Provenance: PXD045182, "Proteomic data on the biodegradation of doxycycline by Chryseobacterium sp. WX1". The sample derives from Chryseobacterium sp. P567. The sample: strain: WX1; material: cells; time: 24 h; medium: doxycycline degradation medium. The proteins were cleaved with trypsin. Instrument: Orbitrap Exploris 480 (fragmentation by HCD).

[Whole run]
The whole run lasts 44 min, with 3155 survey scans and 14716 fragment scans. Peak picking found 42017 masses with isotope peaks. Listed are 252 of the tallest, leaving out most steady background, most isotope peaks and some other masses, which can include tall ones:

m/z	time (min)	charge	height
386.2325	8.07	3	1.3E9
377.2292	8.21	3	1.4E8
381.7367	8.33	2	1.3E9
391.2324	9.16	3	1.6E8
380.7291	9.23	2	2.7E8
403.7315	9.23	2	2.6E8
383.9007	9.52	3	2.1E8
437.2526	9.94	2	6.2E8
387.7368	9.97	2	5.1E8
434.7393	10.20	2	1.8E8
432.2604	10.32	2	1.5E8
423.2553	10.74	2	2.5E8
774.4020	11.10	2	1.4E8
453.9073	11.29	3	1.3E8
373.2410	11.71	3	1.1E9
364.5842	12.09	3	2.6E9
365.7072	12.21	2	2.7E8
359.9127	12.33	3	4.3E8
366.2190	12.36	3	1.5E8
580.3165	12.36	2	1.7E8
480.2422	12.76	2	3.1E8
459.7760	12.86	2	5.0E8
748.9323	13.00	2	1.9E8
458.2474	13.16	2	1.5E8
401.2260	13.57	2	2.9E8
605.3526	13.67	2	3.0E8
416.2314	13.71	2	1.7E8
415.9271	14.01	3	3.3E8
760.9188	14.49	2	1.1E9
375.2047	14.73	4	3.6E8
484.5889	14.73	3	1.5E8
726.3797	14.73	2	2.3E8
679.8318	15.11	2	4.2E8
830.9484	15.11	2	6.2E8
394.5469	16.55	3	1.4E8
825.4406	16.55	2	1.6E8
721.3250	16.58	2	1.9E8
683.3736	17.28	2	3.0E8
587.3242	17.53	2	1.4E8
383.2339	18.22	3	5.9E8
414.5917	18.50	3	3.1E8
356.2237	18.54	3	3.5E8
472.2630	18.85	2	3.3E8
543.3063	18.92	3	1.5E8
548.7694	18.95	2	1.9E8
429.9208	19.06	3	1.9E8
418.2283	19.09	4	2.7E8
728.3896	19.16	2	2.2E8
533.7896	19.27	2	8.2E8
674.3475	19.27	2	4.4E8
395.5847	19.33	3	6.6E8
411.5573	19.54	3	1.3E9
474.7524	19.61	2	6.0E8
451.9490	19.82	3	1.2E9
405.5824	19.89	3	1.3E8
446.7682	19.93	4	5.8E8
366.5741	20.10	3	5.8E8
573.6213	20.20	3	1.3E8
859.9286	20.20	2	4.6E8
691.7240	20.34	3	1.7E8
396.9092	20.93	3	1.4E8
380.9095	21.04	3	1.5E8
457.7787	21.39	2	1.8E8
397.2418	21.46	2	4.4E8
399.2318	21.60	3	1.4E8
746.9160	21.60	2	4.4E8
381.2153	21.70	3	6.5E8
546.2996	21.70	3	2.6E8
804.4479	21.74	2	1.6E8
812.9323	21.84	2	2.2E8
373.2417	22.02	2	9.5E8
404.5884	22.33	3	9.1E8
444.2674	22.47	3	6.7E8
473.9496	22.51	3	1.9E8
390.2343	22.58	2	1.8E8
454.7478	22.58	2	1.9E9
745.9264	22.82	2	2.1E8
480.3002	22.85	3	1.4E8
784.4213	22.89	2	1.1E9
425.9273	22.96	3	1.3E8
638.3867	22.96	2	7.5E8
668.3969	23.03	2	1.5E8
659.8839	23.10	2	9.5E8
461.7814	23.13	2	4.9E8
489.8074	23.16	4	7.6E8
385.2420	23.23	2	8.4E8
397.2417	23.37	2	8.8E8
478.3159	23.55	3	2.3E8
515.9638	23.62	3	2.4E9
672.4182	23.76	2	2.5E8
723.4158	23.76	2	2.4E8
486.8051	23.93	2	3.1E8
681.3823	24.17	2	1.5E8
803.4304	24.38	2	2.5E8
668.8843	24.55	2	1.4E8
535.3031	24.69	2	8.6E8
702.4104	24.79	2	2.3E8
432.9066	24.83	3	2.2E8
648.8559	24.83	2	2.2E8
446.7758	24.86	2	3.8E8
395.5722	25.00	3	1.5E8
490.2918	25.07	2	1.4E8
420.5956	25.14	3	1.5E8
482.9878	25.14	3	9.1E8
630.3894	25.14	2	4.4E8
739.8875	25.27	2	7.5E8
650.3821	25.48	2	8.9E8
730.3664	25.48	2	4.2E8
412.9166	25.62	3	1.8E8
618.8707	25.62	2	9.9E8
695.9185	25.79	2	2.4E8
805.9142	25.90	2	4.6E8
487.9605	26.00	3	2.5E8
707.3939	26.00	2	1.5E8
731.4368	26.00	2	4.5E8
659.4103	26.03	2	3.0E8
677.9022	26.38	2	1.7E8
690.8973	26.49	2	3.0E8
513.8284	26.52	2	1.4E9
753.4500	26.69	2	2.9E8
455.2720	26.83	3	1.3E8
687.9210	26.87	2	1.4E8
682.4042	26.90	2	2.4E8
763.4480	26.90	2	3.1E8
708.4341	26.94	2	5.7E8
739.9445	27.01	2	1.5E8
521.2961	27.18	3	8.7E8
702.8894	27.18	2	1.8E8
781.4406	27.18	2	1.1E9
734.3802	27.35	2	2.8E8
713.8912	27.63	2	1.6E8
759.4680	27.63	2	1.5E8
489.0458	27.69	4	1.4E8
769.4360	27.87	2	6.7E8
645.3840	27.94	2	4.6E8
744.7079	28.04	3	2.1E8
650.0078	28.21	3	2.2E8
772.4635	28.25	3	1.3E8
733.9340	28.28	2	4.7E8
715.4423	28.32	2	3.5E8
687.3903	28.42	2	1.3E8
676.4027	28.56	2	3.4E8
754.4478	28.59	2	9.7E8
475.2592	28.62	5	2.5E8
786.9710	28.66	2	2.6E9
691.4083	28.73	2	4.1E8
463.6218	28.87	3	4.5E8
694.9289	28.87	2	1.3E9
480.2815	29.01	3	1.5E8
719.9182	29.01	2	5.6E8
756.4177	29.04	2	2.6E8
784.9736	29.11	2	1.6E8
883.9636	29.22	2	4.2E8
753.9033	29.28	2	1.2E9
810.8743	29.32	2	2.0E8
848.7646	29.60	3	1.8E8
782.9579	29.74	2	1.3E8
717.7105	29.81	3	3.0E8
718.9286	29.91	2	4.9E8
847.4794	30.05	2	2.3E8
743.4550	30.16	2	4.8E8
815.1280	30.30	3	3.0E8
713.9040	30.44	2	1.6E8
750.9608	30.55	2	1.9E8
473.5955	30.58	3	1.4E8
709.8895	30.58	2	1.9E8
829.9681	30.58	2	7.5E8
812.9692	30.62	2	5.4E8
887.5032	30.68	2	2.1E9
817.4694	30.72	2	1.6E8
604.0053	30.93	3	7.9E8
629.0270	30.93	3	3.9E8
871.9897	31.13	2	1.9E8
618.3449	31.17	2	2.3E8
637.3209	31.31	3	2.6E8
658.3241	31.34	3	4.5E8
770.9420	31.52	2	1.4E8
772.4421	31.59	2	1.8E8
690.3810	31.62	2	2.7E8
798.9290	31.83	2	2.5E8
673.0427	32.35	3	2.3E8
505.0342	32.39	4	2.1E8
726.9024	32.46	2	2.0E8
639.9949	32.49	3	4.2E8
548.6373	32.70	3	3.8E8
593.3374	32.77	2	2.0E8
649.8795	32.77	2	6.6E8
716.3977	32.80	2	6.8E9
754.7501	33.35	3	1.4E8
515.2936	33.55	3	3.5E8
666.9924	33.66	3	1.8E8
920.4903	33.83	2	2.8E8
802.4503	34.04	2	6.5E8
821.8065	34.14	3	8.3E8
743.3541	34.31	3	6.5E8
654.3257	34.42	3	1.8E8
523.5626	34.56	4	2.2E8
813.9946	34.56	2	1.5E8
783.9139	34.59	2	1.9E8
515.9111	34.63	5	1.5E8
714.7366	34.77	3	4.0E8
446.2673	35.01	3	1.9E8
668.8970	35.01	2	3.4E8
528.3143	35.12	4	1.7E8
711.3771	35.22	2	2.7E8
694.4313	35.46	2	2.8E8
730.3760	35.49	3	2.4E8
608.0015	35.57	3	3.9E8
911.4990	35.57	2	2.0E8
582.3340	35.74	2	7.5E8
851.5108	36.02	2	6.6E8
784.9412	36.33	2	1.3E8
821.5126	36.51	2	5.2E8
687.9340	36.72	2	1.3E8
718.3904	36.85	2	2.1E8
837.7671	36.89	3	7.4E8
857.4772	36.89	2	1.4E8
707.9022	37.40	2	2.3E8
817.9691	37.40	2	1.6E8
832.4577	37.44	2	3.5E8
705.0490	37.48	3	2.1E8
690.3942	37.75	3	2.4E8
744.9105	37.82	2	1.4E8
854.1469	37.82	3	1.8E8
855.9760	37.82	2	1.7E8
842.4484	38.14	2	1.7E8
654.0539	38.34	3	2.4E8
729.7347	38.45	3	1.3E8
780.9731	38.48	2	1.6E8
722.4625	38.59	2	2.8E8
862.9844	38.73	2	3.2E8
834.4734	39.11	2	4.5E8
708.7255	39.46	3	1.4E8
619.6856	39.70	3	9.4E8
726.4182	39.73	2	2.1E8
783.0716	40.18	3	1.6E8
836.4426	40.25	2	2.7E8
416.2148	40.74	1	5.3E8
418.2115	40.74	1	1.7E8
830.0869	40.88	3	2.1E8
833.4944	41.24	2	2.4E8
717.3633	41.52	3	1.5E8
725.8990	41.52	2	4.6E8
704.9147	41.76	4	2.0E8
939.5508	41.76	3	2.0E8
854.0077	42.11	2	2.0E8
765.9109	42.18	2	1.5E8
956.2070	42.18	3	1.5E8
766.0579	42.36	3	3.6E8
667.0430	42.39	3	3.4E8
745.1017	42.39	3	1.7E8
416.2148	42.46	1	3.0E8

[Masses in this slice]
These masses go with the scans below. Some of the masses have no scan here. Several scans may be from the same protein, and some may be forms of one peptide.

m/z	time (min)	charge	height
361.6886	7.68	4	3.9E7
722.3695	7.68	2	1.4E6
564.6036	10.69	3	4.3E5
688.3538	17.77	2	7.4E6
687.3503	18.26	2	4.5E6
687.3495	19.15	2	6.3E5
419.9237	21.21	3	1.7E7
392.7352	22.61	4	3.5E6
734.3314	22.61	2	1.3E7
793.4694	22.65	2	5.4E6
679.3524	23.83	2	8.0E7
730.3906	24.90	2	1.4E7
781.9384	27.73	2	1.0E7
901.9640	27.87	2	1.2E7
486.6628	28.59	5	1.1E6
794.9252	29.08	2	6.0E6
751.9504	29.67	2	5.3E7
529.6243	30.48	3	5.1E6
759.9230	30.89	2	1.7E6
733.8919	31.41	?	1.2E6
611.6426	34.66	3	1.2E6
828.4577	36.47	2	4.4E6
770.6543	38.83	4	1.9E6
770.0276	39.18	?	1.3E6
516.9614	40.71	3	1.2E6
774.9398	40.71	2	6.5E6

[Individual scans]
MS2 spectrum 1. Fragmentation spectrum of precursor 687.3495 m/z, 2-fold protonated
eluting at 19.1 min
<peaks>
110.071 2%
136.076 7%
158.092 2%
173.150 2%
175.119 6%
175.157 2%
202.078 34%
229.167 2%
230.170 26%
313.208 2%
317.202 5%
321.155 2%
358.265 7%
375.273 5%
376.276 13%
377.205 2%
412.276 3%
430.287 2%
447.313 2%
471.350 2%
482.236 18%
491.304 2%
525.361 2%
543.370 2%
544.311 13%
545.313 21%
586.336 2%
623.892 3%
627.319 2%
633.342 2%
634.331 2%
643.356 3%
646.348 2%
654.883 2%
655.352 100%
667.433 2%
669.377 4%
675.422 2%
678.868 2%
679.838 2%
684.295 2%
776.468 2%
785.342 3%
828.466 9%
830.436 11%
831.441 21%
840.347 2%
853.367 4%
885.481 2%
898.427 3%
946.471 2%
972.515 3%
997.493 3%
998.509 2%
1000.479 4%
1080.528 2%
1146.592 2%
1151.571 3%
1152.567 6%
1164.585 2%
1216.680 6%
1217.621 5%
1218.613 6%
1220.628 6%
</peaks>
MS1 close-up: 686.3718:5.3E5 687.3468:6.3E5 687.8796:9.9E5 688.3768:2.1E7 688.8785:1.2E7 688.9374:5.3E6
Matches:
#1 [+229.1629]-M[+15.9949]VITSDGSYR (confidence 90%)
From: Acetate--CoA ligase (acs, A0A411DN85, Chryseobacterium indologenes)
Fragment matches: 136.076 is Imm-Y; 158.092 is y1-NH3; 175.119 is y1; 230.170 is whole tag; 321.155 is y2-NH3; 377.205 is b1; 412.276 is b2-CH4SO; 482.236 is y4; 525.361 is b3-CH4SO; 655.352 is parent-CH4SO^2; 684.295 is y6; 785.342 is y7; 828.466 is b6-CH4SO; 898.427 is y8; 972.515 is b8-CH4SO; 997.493 is y9

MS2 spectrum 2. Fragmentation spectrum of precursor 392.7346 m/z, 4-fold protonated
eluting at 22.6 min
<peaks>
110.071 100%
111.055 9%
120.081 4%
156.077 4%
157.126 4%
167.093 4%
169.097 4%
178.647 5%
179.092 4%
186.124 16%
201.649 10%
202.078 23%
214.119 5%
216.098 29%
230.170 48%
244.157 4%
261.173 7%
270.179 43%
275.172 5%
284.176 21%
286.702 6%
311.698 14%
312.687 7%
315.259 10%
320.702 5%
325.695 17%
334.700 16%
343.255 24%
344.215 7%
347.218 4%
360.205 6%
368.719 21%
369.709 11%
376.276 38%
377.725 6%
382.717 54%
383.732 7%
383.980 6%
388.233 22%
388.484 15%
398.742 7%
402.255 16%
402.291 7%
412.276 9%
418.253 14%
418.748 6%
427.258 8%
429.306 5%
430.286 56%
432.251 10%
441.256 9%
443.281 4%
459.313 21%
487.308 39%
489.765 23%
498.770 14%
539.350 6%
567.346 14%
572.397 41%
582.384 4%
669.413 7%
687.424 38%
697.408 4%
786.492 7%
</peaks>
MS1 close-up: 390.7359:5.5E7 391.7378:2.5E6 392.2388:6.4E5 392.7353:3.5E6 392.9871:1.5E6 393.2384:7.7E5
Matches:
#1 [+229.1629]-ISHTNVDLT[-18.0106]K[+229.1629] (confidence 90%)
From: Bifunctional NAD pyrophosphatase/5'-nucleotidase (EU348_14820, A0A411DPU3, Chryseobacterium indologenes)
Fragment matches: 110.071 is Imm-H; 186.124 is int. NV-CO; 214.119 is int. NV; 216.098 is int. TN; 230.170 is whole tag; 275.172 is b3-H2O^2; 284.176 is b3^2; 286.702 is y3^2; 315.259 is a1; 325.695 is b4-H2O^2; 334.700 is b4^2; 343.255 is b1; 344.215 is y4^2; 376.276 is y1; 382.717 is b5-H2O^2; 388.233 is parent-H2O^4; 388.484 is parent-H2O^4 13C; 402.291 is a2; 412.276 is b2-H2O; 430.286 is b2; 432.251 is b6-H2O^2; 441.256 is b6^2; 459.313 is y2; 489.765 is b7-H2O^2; 498.770 is b7^2; 539.350 is a3; 567.346 is b3; 572.397 is y3; 669.413 is y4-H2O; 687.424 is y4; 786.492 is y5

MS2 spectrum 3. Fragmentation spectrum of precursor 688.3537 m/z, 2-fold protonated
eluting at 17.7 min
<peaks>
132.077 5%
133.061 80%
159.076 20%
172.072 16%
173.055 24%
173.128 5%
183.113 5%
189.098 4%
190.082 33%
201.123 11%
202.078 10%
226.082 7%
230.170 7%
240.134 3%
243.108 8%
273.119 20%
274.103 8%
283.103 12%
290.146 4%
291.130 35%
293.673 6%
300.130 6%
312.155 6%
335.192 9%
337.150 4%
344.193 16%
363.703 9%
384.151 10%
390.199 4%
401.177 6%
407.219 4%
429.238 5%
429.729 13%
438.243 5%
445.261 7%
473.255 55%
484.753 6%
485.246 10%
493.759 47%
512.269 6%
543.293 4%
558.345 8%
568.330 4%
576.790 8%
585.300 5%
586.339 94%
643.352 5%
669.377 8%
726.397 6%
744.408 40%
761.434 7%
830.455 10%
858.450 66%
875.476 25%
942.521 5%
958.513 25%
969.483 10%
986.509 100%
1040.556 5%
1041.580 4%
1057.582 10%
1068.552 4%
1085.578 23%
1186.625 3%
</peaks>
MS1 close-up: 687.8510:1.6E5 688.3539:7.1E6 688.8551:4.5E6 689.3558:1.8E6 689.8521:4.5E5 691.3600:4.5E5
Matches:
#1 [+229.1629]-NEITGNQVTGN (confidence 99%)
From: Acetate--CoA ligase (acs, A0A411DN85, Chryseobacterium indologenes)
Fragment matches: 133.061 is y1; 159.076 is int. TG; 172.072 is y2-H2O; 173.055 is y2-NH3; 173.128 is int. VT-CO; 183.113 is int. VT-H2O; 190.082 is y2; 201.123 is int. VT; 230.170 is whole tag; 243.108 is int. NQ; 273.119 is y3-H2O; 274.103 is y3-NH3; 291.130 is y3; 300.130 is int. GNQ; 390.199 is y4; 401.177 is int. TGNQ; 445.261 is a2; 473.255 is b2; 558.345 is a3; 568.330 is b3-H2O; 586.339 is b3; 669.377 is b4-H2O; 726.397 is b5-H2O; 744.408 is b5; 830.455 is a6; 858.450 is b6; 958.513 is a7; 969.483 is b7-NH3; 986.509 is b7; 1057.582 is a8; 1068.552 is b8-NH3; 1085.578 is b8; 1186.625 is b9

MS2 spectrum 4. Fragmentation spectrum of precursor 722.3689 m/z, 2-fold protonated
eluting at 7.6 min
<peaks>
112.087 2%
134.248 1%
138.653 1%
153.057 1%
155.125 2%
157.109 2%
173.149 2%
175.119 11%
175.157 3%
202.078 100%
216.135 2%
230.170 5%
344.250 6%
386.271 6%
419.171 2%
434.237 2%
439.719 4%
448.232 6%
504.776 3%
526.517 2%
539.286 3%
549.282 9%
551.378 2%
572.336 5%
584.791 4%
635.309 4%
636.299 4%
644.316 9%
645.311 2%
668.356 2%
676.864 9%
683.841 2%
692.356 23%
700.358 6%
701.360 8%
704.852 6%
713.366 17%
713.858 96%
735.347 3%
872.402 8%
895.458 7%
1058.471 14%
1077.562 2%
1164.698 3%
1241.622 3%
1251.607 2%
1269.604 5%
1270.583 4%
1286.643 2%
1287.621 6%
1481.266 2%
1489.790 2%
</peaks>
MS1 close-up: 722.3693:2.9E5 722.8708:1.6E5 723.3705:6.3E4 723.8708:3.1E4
Matches:
#1 [+229.1629]-RGEHGELC[+57.0215]TR (confidence 99%)
From: AMP-binding protein (AOB46_20635, A0A0N0ZW08, Chryseobacterium indologenes)
Fragment matches: 112.087 is Imm-R-NH3; 157.109 is y1-H2O; 175.119 is y1; 230.170 is whole tag; 386.271 is b1; 419.171 is y3-NH3; 439.719 is b6-NH3^2; 448.232 is b6^2; 504.776 is b7^2; 549.282 is y4; 572.336 is b3; 584.791 is b8^2; 635.309 is b9^2; 713.366 is parent-H2O^2; 713.858 is parent-NH3^2; 735.347 is y6; 872.402 is y7; 895.458 is b6; 1058.471 is y9; 1251.607 is b9-H2O

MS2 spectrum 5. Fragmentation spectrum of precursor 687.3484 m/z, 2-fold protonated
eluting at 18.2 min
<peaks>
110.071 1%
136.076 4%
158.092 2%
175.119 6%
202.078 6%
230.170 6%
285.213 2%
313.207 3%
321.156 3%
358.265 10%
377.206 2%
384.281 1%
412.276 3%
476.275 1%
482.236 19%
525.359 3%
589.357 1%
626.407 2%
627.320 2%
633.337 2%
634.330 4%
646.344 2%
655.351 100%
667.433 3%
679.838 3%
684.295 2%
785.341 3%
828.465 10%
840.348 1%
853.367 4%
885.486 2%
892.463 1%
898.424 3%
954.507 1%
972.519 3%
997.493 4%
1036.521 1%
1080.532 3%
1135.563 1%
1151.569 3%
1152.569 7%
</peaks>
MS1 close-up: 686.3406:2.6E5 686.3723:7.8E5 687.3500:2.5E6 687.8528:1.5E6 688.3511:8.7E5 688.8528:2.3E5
The same precursor as scan 1. Shared peaks include that scan's b1, y1, y4, y6, y7, y8 and y9.
Matches:
#1 [+229.1629]-M[+15.9949]VITSDGSYR (confidence 99%)
From: Acetate--CoA ligase (acs, A0A411DN85, Chryseobacterium indologenes)
Fragment matches: 136.076 is Imm-Y; 158.092 is y1-NH3; 175.119 is y1; 230.170 is whole tag; 321.156 is y2-NH3; 377.206 is b1; 412.276 is b2-CH4SO; 476.275 is b2; 482.236 is y4; 525.359 is b3-CH4SO; 589.357 is b3; 626.407 is b4-CH4SO; 655.351 is parent-CH4SO^2; 684.295 is y6; 785.341 is y7; 828.465 is b6-CH4SO; 885.486 is b7-CH4SO; 892.463 is b6; 898.424 is y8; 972.519 is b8-CH4SO; 997.493 is y9; 1036.521 is b8

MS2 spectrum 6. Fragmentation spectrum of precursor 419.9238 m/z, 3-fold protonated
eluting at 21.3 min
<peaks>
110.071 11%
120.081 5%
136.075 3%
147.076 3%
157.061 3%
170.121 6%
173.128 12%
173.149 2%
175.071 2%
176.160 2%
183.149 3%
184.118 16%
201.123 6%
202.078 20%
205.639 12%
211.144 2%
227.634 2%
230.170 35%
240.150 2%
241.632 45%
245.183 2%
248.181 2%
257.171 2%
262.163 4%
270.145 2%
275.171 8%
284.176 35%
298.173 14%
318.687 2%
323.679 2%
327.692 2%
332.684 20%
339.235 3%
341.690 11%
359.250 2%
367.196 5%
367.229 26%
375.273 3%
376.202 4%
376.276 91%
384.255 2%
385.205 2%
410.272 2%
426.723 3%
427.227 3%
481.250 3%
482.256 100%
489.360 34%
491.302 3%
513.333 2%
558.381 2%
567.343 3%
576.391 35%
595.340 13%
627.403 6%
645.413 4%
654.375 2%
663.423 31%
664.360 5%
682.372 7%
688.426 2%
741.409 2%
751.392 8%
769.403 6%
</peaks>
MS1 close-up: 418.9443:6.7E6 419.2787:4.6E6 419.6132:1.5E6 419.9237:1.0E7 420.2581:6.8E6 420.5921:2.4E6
Matches:
#1 [+229.1629]-HDLSSLK[+229.1629] (confidence 99%)
From: Acetate--CoA ligase (acs, A0A411DN85, Chryseobacterium indologenes)
Fragment matches: 110.071 is Imm-H; 147.076 is int. SS-CO; 157.061 is int. SS-H2O; 173.128 is int. LS-CO; 175.071 is int. SS; 184.118 is b1^2; 201.123 is int. LS; 230.170 is whole tag; 241.632 is b2^2; 245.183 is y2^2; 298.173 is b3^2; 332.684 is b4-H2O^2; 339.235 is a1; 341.690 is b4^2; 359.250 is y1-NH3; 367.229 is b1; 376.202 is b5-H2O^2; 376.276 is y1; 385.205 is b5^2; 482.256 is b2; 489.360 is y2; 558.381 is y3-H2O; 567.343 is a3; 576.391 is y3; 595.340 is b3; 645.413 is y4-H2O; 654.375 is a4; 663.423 is y4; 664.360 is b4-H2O; 682.372 is b4; 741.409 is a5; 751.392 is b5-H2O; 769.403 is b5

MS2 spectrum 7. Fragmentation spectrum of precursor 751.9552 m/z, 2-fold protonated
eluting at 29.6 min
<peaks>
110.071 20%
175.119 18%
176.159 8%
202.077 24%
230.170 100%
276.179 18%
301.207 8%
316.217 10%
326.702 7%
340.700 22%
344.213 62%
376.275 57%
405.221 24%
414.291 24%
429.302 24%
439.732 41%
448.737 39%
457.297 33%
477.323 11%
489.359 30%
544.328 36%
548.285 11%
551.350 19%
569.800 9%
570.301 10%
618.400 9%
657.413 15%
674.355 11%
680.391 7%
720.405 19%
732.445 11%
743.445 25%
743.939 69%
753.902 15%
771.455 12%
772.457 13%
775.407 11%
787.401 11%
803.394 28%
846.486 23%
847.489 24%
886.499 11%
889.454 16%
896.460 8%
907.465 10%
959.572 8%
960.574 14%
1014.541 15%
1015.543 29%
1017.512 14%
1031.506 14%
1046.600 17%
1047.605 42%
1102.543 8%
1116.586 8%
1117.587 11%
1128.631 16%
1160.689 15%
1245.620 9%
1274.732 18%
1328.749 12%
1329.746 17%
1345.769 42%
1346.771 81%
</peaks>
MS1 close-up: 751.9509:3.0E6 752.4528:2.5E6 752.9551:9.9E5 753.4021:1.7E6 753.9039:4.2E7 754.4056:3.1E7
Matches:
#1 [+229.1629]-NISINNELK[+229.1629] (confidence 90%)
From: Bifunctional NAD pyrophosphatase/5'-nucleotidase (EU348_14820, A0A411DPU3, Chryseobacterium indologenes)
Fragment matches: 230.170 is whole tag; 316.217 is a1; 344.213 is b1; 376.275 is y1; 429.302 is a2; 457.297 is b2; 489.359 is y2; 544.328 is b3; 618.400 is y3; 657.413 is b4; 732.445 is y4; 771.455 is b5; 846.486 is y5; 847.489 is y5 13C; 959.572 is y6; 1014.541 is b7; 1046.600 is y7

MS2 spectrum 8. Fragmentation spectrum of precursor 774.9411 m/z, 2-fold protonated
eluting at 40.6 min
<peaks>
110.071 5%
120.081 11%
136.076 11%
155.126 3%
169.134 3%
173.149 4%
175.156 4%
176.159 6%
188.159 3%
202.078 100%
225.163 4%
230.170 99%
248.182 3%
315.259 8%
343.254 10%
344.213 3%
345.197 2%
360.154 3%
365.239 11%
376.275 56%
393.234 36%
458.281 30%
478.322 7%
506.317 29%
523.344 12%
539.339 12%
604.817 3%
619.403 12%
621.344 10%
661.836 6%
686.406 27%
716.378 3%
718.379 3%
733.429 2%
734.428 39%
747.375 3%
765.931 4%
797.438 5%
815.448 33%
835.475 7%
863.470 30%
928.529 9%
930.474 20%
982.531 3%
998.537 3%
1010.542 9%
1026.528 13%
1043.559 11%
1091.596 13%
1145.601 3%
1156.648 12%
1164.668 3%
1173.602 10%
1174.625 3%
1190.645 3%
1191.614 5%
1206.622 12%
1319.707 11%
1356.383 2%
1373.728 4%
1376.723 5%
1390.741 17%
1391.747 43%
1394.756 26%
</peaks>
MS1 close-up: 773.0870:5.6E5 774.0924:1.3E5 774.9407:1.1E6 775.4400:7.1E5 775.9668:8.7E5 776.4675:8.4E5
Matches:
#1 [+229.1629]-DLYIEYFK[+229.1629] (confidence 95%)
From: a variant or close relative of Bifunctional NAD pyrophosphatase/5'-nucleotidase (EU348_14820, A0A411DPU3, Chryseobacterium indologenes)
Fragment matches: 120.081 is Imm-F; 136.076 is Imm-Y; 230.170 is whole tag; 345.197 is b1; 376.275 is y1; 458.281 is b2; 506.317 is y2-NH3; 523.344 is y2; 621.344 is b3; 686.406 is y3; 734.428 is b4; 765.931 is parent-H2O^2; 797.438 is y4-H2O; 815.448 is y4; 835.475 is a5; 863.470 is b5; 928.529 is y5; 998.537 is a6; 1026.528 is b6; 1091.596 is y6; 1145.601 is a7; 1173.602 is b7

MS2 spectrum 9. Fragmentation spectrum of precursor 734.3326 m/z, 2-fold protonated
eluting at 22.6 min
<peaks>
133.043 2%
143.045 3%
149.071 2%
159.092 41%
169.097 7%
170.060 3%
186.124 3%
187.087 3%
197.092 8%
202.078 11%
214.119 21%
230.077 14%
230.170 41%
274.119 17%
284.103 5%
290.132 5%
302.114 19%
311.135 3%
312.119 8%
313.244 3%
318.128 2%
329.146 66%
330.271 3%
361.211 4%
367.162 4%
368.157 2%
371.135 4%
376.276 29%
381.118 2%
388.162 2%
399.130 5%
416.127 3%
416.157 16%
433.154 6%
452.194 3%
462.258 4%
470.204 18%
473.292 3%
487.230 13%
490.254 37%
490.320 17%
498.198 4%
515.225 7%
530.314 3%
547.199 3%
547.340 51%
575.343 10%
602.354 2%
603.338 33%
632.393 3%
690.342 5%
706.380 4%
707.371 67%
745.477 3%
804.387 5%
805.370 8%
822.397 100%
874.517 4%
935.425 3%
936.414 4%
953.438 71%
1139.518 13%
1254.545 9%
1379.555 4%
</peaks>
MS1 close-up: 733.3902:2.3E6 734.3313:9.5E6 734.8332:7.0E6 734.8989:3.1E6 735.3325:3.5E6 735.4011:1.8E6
Matches:
#1 VNDWMDC[+57.0215]GNK[+229.1629] (confidence 99%)
From: Sugar phosphate nucleotidyltransferase (QX233_19430, A0AAJ1R5X5, Chryseobacterium gambrini)
Fragment matches: 133.043 is Imm-C(cam); 159.092 is Imm-W; 186.124 is a2; 197.092 is b2-NH3; 214.119 is b2; 230.077 is int. ND; 230.170 is whole tag; 274.119 is int. DW-CO; 290.132 is int. WM-CO; 302.114 is int. DW; 311.135 is b3-H2O; 312.119 is b3-NH3; 318.128 is int. WM; 329.146 is b3; 376.276 is y1; 416.157 is int. NDW; 433.154 is int. DWM; 473.292 is y2-NH3; 487.230 is a4; 490.320 is y2; 498.198 is b4-NH3; 515.225 is b4; 530.314 is y3-NH3; 547.199 is int. NDWM; 547.340 is y3; 690.342 is y4-NH3; 707.371 is y4; 804.387 is y5-H2O; 805.370 is y5-NH3; 822.397 is y5; 935.425 is y6-H2O; 936.414 is y6-NH3; 953.438 is y6; 1139.518 is y7; 1254.545 is y8

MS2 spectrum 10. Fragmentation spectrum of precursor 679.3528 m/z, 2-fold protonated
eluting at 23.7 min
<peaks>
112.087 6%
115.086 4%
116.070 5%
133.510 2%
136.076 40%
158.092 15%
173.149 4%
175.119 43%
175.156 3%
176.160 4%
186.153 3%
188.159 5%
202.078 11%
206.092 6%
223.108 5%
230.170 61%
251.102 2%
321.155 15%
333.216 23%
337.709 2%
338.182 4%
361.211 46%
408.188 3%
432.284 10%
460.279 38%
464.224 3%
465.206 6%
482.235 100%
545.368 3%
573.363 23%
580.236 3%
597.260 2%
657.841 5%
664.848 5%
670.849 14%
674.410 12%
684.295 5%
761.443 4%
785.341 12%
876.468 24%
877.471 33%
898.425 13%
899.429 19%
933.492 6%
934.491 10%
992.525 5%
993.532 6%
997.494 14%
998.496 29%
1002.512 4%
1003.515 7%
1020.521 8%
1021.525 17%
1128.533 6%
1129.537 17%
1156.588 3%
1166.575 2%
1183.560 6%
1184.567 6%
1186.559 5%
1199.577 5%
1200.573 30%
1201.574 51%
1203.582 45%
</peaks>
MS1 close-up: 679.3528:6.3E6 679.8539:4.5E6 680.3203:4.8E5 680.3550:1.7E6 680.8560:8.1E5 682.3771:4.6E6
Compared with scan 5, the neutral mass is about 15.99 Da lighter. Recurring here: that scan's y1, y4, y6, y7, y8 and y9. Moved by the same mass: that scan's b1 to 361.211, b2 to 460.279, b3 to 573.363, b6 to 876.468, b8 to 1020.521.
Matches:
#1 [+229.1629]-MVITSDGSYR (confidence 99%)
From: Acetate--CoA ligase (acs, A0A411DN85, Chryseobacterium indologenes)
Fragment matches: 112.087 is Imm-R-NH3; 136.076 is Imm-Y; 158.092 is y1-NH3; 175.119 is y1; 223.108 is int. SY-CO; 230.170 is whole tag; 251.102 is int. SY; 321.155 is y2-NH3; 333.216 is a1; 338.182 is y2; 361.211 is b1; 408.188 is y3-NH3; 432.284 is a2; 460.279 is b2; 464.224 is y4-H2O; 465.206 is y4-NH3; 482.235 is y4; 545.368 is a3; 573.363 is b3; 580.236 is y5-NH3; 597.260 is y5; 674.410 is b4; 684.295 is y6; 761.443 is b5; 785.341 is y7; 876.468 is b6; 898.425 is y8; 933.492 is b7; 992.525 is a8; 997.494 is y9; 1002.512 is b8-H2O; 1020.521 is b8

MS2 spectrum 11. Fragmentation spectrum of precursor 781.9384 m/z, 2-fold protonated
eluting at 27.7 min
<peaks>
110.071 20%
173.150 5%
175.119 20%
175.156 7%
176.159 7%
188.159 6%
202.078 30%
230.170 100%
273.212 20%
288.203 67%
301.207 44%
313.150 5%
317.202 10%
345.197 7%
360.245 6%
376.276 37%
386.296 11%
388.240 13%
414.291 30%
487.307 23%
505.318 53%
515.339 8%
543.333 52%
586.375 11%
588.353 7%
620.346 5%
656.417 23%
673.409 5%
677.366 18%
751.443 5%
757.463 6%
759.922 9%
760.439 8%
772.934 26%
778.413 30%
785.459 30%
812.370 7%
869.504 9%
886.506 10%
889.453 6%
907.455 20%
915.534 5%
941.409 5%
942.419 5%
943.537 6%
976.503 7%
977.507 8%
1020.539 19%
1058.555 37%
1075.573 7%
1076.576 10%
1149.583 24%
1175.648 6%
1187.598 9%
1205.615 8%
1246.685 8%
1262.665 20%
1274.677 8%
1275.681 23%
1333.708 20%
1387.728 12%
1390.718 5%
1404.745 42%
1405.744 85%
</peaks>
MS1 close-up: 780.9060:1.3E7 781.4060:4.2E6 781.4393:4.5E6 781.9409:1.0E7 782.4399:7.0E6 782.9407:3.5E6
Matches:
#1 [+229.1629]-AIELETGDEK[+229.1629] (confidence 99%)
From: DUF4290 domain-containing protein (EU348_05755, A0A411DK45, Chryseobacterium indologenes)
Fragment matches: 230.170 is whole tag; 273.212 is a1; 301.207 is b1; 376.276 is y1; 386.296 is a2; 414.291 is b2; 487.307 is y2-H2O; 505.318 is y2; 515.339 is a3; 543.333 is b3; 620.346 is y3; 656.417 is b4; 677.366 is y4; 757.463 is a5; 772.934 is parent-H2O^2; 778.413 is y5; 785.459 is b5; 886.506 is b6; 889.453 is y6-H2O; 907.455 is y6; 915.534 is a7; 943.537 is b7; 1020.539 is y7; 1058.555 is b8; 1149.583 is y8; 1187.598 is b9; 1262.665 is y9

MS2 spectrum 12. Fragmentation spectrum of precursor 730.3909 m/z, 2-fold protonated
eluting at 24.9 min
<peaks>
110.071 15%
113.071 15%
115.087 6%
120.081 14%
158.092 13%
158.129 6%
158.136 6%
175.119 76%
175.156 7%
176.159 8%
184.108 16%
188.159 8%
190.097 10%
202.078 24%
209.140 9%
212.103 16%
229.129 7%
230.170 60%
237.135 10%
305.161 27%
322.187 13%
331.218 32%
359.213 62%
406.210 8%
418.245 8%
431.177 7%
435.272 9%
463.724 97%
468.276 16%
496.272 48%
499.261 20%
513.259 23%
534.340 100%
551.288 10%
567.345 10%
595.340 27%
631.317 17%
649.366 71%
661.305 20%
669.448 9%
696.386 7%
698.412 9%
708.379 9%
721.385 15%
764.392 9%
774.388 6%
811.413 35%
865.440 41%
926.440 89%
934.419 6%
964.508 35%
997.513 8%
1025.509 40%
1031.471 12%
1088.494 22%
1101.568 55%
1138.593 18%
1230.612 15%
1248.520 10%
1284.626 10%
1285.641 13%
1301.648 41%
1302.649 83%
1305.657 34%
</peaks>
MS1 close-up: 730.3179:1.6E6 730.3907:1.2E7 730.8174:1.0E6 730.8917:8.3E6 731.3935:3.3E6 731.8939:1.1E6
Matches:
#1 [+229.1629]-EHVTDDVIFR (confidence 99%)
From: DUF4290 domain-containing protein (EU348_05755, A0A411DK45, Chryseobacterium indologenes)
Fragment matches: 110.071 is Imm-H; 120.081 is Imm-F; 158.092 is y1-NH3; 175.119 is y1; 209.140 is int. HV-CO; 230.170 is whole tag; 237.135 is int. HV; 305.161 is y2-NH3; 322.187 is y2; 331.218 is a1; 359.213 is b1; 406.210 is b5^2; 418.245 is y3-NH3; 431.177 is int. VTDD; 435.272 is y3; 463.724 is b6^2; 468.276 is a2; 496.272 is b2; 513.259 is b7^2; 534.340 is y4; 551.288 is y9^2; 567.345 is a3; 595.340 is b3; 649.366 is y5; 696.386 is b4; 721.385 is parent-H2O^2; 764.392 is y6; 811.413 is b5; 865.440 is y7; 926.440 is b6; 964.508 is y8; 997.513 is a7; 1025.509 is b7; 1101.568 is y9; 1138.593 is b8

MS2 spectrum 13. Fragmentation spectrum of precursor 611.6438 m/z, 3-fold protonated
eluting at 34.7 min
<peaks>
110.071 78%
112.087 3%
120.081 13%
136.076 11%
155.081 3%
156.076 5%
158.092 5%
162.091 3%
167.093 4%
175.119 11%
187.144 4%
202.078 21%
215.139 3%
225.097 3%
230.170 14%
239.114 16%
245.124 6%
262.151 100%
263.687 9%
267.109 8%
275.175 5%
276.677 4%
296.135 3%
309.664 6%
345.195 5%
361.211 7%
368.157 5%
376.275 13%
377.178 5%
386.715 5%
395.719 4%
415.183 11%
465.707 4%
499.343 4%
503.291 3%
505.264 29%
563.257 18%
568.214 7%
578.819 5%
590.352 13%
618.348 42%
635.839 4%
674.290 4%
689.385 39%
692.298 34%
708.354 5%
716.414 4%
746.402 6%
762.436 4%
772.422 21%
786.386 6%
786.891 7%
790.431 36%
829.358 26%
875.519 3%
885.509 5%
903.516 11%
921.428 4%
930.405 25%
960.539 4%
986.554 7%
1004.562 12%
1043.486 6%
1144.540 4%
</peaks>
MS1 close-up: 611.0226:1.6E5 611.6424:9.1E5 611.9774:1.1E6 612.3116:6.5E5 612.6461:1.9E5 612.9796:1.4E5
Matches:
#1 [+229.1629]-MSGIATLTHEWDSR (confidence 99%)
From: nicotinate-nucleotide diphosphorylase (carboxylating) (nadC, A0A411DR94, Chryseobacterium indologenes)
Fragment matches: 110.071 is Imm-H; 112.087 is Imm-R-NH3; 158.092 is y1-NH3; 175.119 is y1; 187.144 is int. TL-CO; 215.139 is int. TL; 230.170 is whole tag; 239.114 is int. TH; 245.124 is y2-NH3; 262.151 is y2; 267.109 is int. HE; 361.211 is b1; 368.157 is int. THE; 377.178 is y3; 415.183 is y6^2; 465.707 is y7^2; 505.264 is b3; 563.257 is y4; 568.214 is int. HEWD; 590.352 is a4; 618.348 is b4; 635.839 is b10^2; 674.290 is y5-H2O; 689.385 is b5; 692.298 is y5; 762.436 is a6; 772.422 is b6-H2O; 786.386 is b12^2; 786.891 is b12^2 13C; 790.431 is b6; 829.358 is y6; 875.519 is a7; 885.509 is b7-H2O; 903.516 is b7; 930.405 is y7; 986.554 is b8-H2O; 1004.562 is b8; 1043.486 is y8; 1144.540 is y9

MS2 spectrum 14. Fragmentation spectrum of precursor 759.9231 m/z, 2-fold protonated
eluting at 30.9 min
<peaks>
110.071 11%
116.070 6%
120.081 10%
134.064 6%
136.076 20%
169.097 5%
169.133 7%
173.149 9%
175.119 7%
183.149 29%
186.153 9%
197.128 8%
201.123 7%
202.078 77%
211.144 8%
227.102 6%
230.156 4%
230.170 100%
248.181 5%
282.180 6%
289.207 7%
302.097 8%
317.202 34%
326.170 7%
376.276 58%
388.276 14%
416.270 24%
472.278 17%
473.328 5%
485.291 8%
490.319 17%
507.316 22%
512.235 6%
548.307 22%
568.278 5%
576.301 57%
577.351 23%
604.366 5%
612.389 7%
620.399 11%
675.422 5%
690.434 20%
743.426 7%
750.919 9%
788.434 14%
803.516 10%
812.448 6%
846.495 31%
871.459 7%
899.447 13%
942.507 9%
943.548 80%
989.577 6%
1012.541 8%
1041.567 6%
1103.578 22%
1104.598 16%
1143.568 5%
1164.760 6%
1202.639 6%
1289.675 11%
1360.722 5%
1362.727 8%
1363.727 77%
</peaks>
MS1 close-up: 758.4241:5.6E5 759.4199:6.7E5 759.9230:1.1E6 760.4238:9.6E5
Matches:
#1 [+229.1629]-SVC[+57.0215]PPEIMK[+229.1629] (confidence 99%)
From: AMP-binding protein (AOB46_20635, A0A0N0ZW08, Chryseobacterium indologenes)
Fragment matches: 227.102 is int. PE; 230.170 is whole tag; 289.207 is a1; 317.202 is b1; 376.276 is y1; 388.276 is a2; 416.270 is b2; 472.278 is y6^2; 507.316 is y2; 548.307 is a3; 568.278 is int. PPEIM; 576.301 is b3; 620.399 is y3; 750.919 is parent-H2O^2; 846.495 is y5; 871.459 is a6; 899.447 is b6; 943.548 is y6; 1012.541 is b7; 1103.578 is y7; 1143.568 is b8; 1202.639 is y8

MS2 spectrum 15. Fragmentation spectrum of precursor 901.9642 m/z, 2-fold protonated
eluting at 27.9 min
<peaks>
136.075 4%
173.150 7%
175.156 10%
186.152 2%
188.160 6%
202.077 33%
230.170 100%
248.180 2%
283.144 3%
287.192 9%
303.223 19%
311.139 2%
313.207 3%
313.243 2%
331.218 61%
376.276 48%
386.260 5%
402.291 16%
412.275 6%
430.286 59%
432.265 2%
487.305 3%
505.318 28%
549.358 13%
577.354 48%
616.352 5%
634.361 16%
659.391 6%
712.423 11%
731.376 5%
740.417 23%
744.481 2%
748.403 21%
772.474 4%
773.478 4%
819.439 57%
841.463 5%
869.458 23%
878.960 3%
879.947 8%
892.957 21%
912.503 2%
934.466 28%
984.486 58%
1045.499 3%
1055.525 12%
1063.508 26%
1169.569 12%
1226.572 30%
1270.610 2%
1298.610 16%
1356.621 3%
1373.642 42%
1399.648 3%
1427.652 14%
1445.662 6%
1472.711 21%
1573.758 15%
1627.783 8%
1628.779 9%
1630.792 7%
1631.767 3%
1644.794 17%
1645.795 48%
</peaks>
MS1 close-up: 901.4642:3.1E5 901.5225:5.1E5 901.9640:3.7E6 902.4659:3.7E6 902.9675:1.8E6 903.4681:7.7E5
Matches:
#1 [+229.1629]-TVFYEDANEEK[+229.1629] (confidence 99%)
From: Uncharacterized protein (EU348_21050, A0A411DT24, Chryseobacterium indologenes)
Fragment matches: 136.075 is Imm-Y; 230.170 is whole tag; 283.144 is int. FY-CO; 303.223 is a1; 311.139 is int. FY; 331.218 is b1; 376.276 is y1; 402.291 is a2; 412.275 is b2-H2O; 430.286 is b2; 487.305 is y2-H2O; 505.318 is y2; 549.358 is a3; 577.354 is b3; 616.352 is y3-H2O; 634.361 is y3; 712.423 is a4; 731.376 is y4-NH3; 740.417 is b4; 748.403 is y4; 819.439 is y5; 841.463 is a5; 869.458 is b5; 892.957 is parent-H2O^2; 934.466 is y6; 984.486 is b6; 1045.499 is y7-H2O; 1055.525 is b7; 1063.508 is y7; 1169.569 is b8; 1226.572 is y8; 1270.610 is a9; 1298.610 is b9; 1356.621 is y9-NH3; 1373.642 is y9; 1399.648 is a10; 1427.652 is b10; 1472.711 is y10

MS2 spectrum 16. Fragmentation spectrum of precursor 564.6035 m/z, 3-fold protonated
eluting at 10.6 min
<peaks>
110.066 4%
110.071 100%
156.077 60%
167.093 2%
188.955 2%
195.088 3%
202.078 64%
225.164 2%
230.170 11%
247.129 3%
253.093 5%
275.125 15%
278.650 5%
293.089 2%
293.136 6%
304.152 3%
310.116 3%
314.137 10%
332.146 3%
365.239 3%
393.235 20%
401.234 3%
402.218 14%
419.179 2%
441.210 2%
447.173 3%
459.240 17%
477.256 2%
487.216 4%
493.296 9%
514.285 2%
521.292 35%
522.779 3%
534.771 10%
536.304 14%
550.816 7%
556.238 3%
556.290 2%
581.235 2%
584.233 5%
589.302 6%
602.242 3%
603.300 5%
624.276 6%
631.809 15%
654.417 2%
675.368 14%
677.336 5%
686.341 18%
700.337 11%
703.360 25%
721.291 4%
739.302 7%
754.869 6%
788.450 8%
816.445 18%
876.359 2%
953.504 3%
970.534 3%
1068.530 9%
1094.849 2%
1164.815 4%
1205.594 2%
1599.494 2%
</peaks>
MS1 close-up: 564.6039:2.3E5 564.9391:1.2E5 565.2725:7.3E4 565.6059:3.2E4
Matches:
#1 [+229.1629]-GN[+0.9840]GPFLHDHGHHH (confidence 90%)
#2 [+229.1629]-GN[+0.9840]GPFIHDHGHHH (confidence 10%)
Mass alone cannot separate the I and L versions.
From: Uncharacterized protein (EU348_13520, A0A411DU85, Chryseobacterium indologenes)
Fragment matches (top candidate): 110.071 is Imm-H; 156.077 is y1; 167.093 is int. HG-CO; 195.088 is int. HG; 230.170 is whole tag; 253.093 is int. HD; 275.125 is y2-H2O; 293.136 is y2; 310.116 is int. DHG; 332.146 is int. HGH; 402.218 is b2; 447.173 is int. HDHG; 459.240 is b3; 477.256 is b7^2; 487.216 is y4; 534.771 is b8^2; 556.290 is b4; 603.300 is b9^2; 624.276 is y5; 631.809 is b10^2; 675.368 is a5; 686.341 is b5-NH3; 700.337 is b11^2; 703.360 is b5; 721.291 is y6-H2O; 739.302 is y6; 788.450 is a6; 816.445 is b6; 876.359 is y7; 953.504 is b7; 1068.530 is b8; 1205.594 is b9

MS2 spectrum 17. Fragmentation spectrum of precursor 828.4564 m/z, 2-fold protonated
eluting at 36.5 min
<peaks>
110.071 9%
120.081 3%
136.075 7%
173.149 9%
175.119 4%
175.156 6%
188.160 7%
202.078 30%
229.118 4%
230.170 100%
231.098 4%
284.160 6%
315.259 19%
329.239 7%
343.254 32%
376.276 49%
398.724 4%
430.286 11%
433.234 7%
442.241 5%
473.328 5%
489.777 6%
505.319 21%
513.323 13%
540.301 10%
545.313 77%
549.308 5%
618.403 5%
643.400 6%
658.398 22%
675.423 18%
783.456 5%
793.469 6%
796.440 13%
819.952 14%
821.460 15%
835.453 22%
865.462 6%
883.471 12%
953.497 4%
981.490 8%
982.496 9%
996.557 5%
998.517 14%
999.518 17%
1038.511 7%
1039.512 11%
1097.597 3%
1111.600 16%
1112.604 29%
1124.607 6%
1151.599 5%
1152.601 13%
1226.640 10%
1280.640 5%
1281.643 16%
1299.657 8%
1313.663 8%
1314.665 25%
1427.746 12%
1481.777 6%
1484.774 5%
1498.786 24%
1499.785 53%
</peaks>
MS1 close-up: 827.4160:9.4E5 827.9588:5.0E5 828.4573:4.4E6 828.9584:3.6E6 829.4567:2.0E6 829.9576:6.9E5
Matches:
#1 [+229.1629]-LSDLYC[+57.0215]GLEK[+229.1629] (confidence 99%)
From: Exonuclease (AOB46_20425, A0A0N0IU74, Chryseobacterium indologenes)
Fragment matches: 136.075 is Imm-Y; 229.118 is int. DL; 230.170 is whole tag; 315.259 is a1; 343.254 is b1; 376.276 is y1; 430.286 is b2; 505.319 is y2; 545.313 is b3; 618.403 is y3; 658.398 is b4; 675.423 is y4; 793.469 is a5; 819.952 is parent-NH3^2; 821.460 is b5; 835.453 is y5; 953.497 is a6; 981.490 is b6; 982.496 is b6 13C; 998.517 is y6; 1038.511 is b7; 1111.600 is y7; 1151.599 is b8; 1280.640 is b9; 1313.663 is y9

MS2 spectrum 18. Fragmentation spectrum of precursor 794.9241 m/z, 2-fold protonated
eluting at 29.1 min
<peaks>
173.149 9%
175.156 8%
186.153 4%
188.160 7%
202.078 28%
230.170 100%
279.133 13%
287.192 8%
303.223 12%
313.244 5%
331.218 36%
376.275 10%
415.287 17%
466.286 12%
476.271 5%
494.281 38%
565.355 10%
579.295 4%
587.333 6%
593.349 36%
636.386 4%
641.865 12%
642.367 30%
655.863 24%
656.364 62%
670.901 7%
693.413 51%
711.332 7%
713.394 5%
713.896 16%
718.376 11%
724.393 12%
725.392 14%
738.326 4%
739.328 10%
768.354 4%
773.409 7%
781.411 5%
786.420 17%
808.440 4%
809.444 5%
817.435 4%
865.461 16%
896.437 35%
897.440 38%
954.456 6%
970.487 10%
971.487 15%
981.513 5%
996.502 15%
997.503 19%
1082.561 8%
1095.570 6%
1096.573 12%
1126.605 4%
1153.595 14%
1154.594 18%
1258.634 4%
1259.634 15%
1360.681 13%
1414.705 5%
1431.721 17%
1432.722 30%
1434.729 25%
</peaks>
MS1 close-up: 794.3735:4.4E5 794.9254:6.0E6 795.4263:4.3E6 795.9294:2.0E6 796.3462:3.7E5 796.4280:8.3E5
Matches:
#1 [+229.1629]-TYVMGDGK[+229.1629]PY (confidence 99%)
From: DUF2235 domain-containing protein (EU348_04370, A0A411DJB8, Chryseobacterium indologenes)
Fragment matches: 230.170 is whole tag; 279.133 is y2; 303.223 is a1; 331.218 is b1; 466.286 is a2; 476.271 is b2-H2O; 494.281 is b2; 565.355 is a3; 587.333 is int. GDGK[+229.1629]; 593.349 is b3; 636.386 is y3; 655.863 is b8^2; 693.413 is y4; 724.393 is b4; 781.411 is b5; 786.420 is parent-NH3^2; 808.440 is y5; 865.461 is y6; 896.437 is b6; 897.440 is b6 13C; 996.502 is y7; 997.503 is y7 13C; 1095.570 is y8; 1258.634 is y9

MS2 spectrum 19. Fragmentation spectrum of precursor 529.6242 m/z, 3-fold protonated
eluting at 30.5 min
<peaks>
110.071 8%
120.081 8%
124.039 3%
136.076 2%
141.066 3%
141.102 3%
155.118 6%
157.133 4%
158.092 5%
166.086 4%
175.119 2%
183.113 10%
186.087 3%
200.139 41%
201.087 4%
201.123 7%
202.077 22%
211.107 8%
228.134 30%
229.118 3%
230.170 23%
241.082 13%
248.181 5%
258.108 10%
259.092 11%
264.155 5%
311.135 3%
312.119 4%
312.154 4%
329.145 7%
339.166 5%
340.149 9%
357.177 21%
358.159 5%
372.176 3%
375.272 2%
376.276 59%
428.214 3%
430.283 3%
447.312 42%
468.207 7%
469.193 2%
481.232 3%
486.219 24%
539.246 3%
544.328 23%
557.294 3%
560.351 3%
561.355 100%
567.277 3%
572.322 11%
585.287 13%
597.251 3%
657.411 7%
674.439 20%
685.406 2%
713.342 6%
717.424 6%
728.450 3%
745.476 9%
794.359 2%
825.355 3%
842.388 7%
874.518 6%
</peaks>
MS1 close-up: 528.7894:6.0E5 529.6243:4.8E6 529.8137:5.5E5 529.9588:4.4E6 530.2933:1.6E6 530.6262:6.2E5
Matches:
#1 NLEEVQEAINAK[+229.1629] (confidence 99%)
From: nicotinate-nucleotide diphosphorylase (carboxylating) (nadC, A0A411DR94, Chryseobacterium indologenes)
Fragment matches: 158.092 is int. NA-CO; 186.087 is int. NA; 200.139 is a2; 201.087 is int. EA; 201.123 is int. EV-CO; 211.107 is b2-NH3; 228.134 is b2; 229.118 is int. EV; 230.170 is whole tag; 241.082 is int. EE-H2O; 258.108 is int. QE; 259.092 is int. EE; 311.135 is int. QEA-H2O; 329.145 is int. QEA; 339.166 is b3-H2O; 340.149 is b3-NH3; 357.177 is b3; 358.159 is int. EEV; 372.176 is int. LEE; 376.276 is y1; 428.214 is int. VQEA; 430.283 is y2-NH3; 447.312 is y2; 468.207 is b4-H2O; 469.193 is b4-NH3; 486.219 is b4; 544.328 is y3-NH3; 557.294 is a5; 561.355 is y3; 567.277 is b5-H2O; 585.287 is b5; 657.411 is y4-NH3; 674.439 is y4; 713.342 is b6; 728.450 is y5-NH3; 745.476 is y5; 825.355 is b7-NH3; 842.388 is b7; 874.518 is y6

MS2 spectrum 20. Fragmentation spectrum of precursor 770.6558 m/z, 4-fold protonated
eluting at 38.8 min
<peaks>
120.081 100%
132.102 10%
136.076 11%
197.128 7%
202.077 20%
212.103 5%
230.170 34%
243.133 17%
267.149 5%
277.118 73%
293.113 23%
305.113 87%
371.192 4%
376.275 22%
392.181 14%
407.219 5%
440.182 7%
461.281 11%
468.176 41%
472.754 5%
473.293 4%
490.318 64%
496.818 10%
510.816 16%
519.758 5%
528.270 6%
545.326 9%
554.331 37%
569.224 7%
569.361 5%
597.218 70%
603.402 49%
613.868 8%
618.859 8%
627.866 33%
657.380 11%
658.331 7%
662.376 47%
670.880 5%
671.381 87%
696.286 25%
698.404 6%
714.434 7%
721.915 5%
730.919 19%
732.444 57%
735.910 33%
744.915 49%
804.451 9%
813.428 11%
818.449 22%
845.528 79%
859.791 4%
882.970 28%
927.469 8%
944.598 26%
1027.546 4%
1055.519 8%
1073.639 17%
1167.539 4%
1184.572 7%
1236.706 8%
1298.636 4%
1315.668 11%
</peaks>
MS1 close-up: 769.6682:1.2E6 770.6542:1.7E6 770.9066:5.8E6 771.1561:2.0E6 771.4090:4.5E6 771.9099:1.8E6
Matches:
#1 [+229.1629]-K[+229.1629]YGNVSFSFFEPNK[+229.1629]EDNQEL (confidence 50%)
#2 [+229.1629]-K[+229.1629]YGNVSFSFFEPNK[+229.1629]EDNQEI (confidence 50%)
Mass alone cannot separate the I and L versions.
From: Methyltransferase domain-containing protein (EU348_14045, A0A411DPD8, Chryseobacterium indologenes)
Fragment matches (top candidate): 120.081 is Imm-F; 132.102 is y1; 136.076 is Imm-Y; 230.170 is whole tag; 243.133 is y2-H2O; 371.192 is y3-H2O; 461.281 is b4^2; 510.816 is b5^2; 545.326 is b6-H2O^2; 554.331 is b6^2; 569.361 is int. PNK[+229.1629]; 618.859 is b7-H2O^2; 627.866 is b7^2; 658.331 is y9^2; 662.376 is b8-H2O^2; 671.381 is b8^2; 698.404 is int. EPNK[+229.1629]; 735.910 is b9-H2O^2; 744.915 is b9^2; 813.428 is int. PNK[+229.1629]ED; 818.449 is b10^2; 859.791 is b16^3; 882.970 is b11^2; 927.469 is int. PNK[+229.1629]EDN; 1236.706 is b7-H2O; 1298.636 is y9-NH3; 1315.668 is y9

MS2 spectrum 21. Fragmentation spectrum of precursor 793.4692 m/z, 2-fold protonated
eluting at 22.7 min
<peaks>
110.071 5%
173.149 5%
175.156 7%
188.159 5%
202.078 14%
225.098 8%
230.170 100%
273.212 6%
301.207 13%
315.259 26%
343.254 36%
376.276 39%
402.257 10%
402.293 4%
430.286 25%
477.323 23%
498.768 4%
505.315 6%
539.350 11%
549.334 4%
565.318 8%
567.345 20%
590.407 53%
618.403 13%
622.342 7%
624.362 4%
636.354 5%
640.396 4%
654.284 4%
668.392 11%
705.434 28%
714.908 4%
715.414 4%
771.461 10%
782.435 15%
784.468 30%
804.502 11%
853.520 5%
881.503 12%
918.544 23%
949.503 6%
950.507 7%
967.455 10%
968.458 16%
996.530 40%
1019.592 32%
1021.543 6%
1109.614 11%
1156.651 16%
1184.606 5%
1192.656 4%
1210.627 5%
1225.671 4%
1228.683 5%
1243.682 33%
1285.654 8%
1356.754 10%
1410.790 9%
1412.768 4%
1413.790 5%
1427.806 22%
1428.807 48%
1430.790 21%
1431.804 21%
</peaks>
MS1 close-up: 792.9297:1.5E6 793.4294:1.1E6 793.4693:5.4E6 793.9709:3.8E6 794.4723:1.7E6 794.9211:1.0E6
Compared with scan 2, the neutral mass is about 18.01 Da heavier. Recurring here: that scan's b1, b2, b3, b7^2 and y1. Moved by the same mass: scan 2's y2 to 477.323, y3 to 590.407, y4 to 705.434, y5 to 804.502.
Matches:
#1 [+229.1629]-ISHTNVDLTK[+229.1629] (confidence 99%)
From: Bifunctional NAD pyrophosphatase/5'-nucleotidase (EU348_14820, A0A411DPU3, Chryseobacterium indologenes)
Fragment matches: 110.071 is Imm-H; 225.098 is int. SH; 230.170 is whole tag; 315.259 is a1; 343.254 is b1; 376.276 is y1; 402.293 is a2; 430.286 is b2; 477.323 is y2; 498.768 is b7^2; 539.350 is a3; 549.334 is b3-H2O; 567.345 is b3; 590.407 is y3; 622.342 is y9^2; 640.396 is a4; 668.392 is b4; 705.434 is y4; 782.435 is b5; 784.468 is parent-H2O^2; 804.502 is y5; 881.503 is b6; 918.544 is y6; 996.530 is b7; 1019.592 is y7; 1109.614 is b8; 1156.651 is y8; 1192.656 is b9-H2O; 1225.671 is y9-H2O; 1243.682 is y9

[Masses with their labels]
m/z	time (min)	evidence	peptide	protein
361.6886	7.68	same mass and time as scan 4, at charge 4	[+229.1629]-RGEHGELC[+57.0215]TR	AMP-binding protein (A0A0N0ZW08)
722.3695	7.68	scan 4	[+229.1629]-RGEHGELC[+57.0215]TR	AMP-binding protein (A0A0N0ZW08)
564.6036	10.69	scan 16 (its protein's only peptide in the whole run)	[+229.1629]-GN[+0.9840]GPFLHDHGHHH	Uncharacterized protein (A0A411DU85) (rests on one peptide)
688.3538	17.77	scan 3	[+229.1629]-NEITGNQVTGN	acs
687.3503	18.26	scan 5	[+229.1629]-M[+15.9949]VITSDGSYR	acs
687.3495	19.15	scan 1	[+229.1629]-M[+15.9949]VITSDGSYR	acs
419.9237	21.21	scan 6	[+229.1629]-HDLSSLK[+229.1629]	acs
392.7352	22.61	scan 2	[+229.1629]-ISHTNVDLT[-18.0106]K[+229.1629]	Bifunctional NAD pyrophosphatase/5'-nucleotidase (A0A411DPU3)
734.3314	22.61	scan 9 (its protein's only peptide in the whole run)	VNDWMDC[+57.0215]GNK[+229.1629]	Sugar phosphate nucleotidyltransferase (A0AAJ1R5X5) (rests on one peptide)
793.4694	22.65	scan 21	[+229.1629]-ISHTNVDLTK[+229.1629]	Bifunctional NAD pyrophosphatase/5'-nucleotidase (A0A411DPU3)
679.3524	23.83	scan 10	[+229.1629]-MVITSDGSYR	acs
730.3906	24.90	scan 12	[+229.1629]-EHVTDDVIFR	DUF4290 domain-containing protein (A0A411DK45)
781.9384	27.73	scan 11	[+229.1629]-AIELETGDEK[+229.1629]	DUF4290 domain-containing protein (A0A411DK45)
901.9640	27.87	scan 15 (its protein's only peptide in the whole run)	[+229.1629]-TVFYEDANEEK[+229.1629]	Uncharacterized protein (A0A411DT24) (rests on one peptide)
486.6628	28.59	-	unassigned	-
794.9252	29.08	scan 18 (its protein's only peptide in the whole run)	[+229.1629]-TYVMGDGK[+229.1629]PY	DUF2235 domain-containing protein (A0A411DJB8) (rests on one peptide)
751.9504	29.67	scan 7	[+229.1629]-NISINNELK[+229.1629]	Bifunctional NAD pyrophosphatase/5'-nucleotidase (A0A411DPU3)
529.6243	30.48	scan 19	NLEEVQEAINAK[+229.1629]	nadC
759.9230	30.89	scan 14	[+229.1629]-SVC[+57.0215]PPEIMK[+229.1629]	AMP-binding protein (A0A0N0ZW08)
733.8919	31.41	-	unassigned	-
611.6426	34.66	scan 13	[+229.1629]-MSGIATLTHEWDSR	nadC
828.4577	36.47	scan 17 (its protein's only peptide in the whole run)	[+229.1629]-LSDLYC[+57.0215]GLEK[+229.1629]	Exonuclease (A0A0N0IU74) (rests on one peptide)
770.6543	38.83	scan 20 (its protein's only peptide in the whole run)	[+229.1629]-K[+229.1629]YGNVSFSFFEPNK[+229.1629]EDNQEL (I or L uncertain)	Methyltransferase domain-containing protein (A0A411DPD8) (rests on one peptide)
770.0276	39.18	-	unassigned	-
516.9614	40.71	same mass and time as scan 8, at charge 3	[+229.1629]-DLYIEYFK[+229.1629]	a variant or close relative of Bifunctional NAD pyrophosphatase/5'-nucleotidase (A0A411DPU3)
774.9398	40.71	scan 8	[+229.1629]-DLYIEYFK[+229.1629]	a variant or close relative of Bifunctional NAD pyrophosphatase/5'-nucleotidase (A0A411DPU3)

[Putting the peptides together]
- Scans 1, 3, 5, 6 and 10: 3 peptides of Acetate--CoA ligase (acs, A0A411DN85, Chryseobacterium indologenes). These scans cover residues 170-179, 361-367 and 440-450 of its 635 residues.
- Scans 2, 7, 8 and 21: 3 peptides of Bifunctional NAD pyrophosphatase/5'-nucleotidase (EU348_14820, A0A411DPU3, Chryseobacterium indologenes) or of its close relatives.
- Scans 4 and 14: 2 peptides of AMP-binding protein (AOB46_20635, A0A0N0ZW08, Chryseobacterium indologenes). These scans cover residues 306-314 and 375-384 of its 541 residues.
- Scans 11 and 12: 2 peptides of DUF4290 domain-containing protein (EU348_05755, A0A411DK45, Chryseobacterium indologenes). These scans cover residues 119-128 and 149-158 of its 220 residues.
- Scans 13 and 19: 2 peptides of nicotinate-nucleotide diphosphorylase (carboxylating) (nadC, A0A411DR94, Chryseobacterium indologenes). These scans cover residues 112-125 and 206-217 of its 286 residues.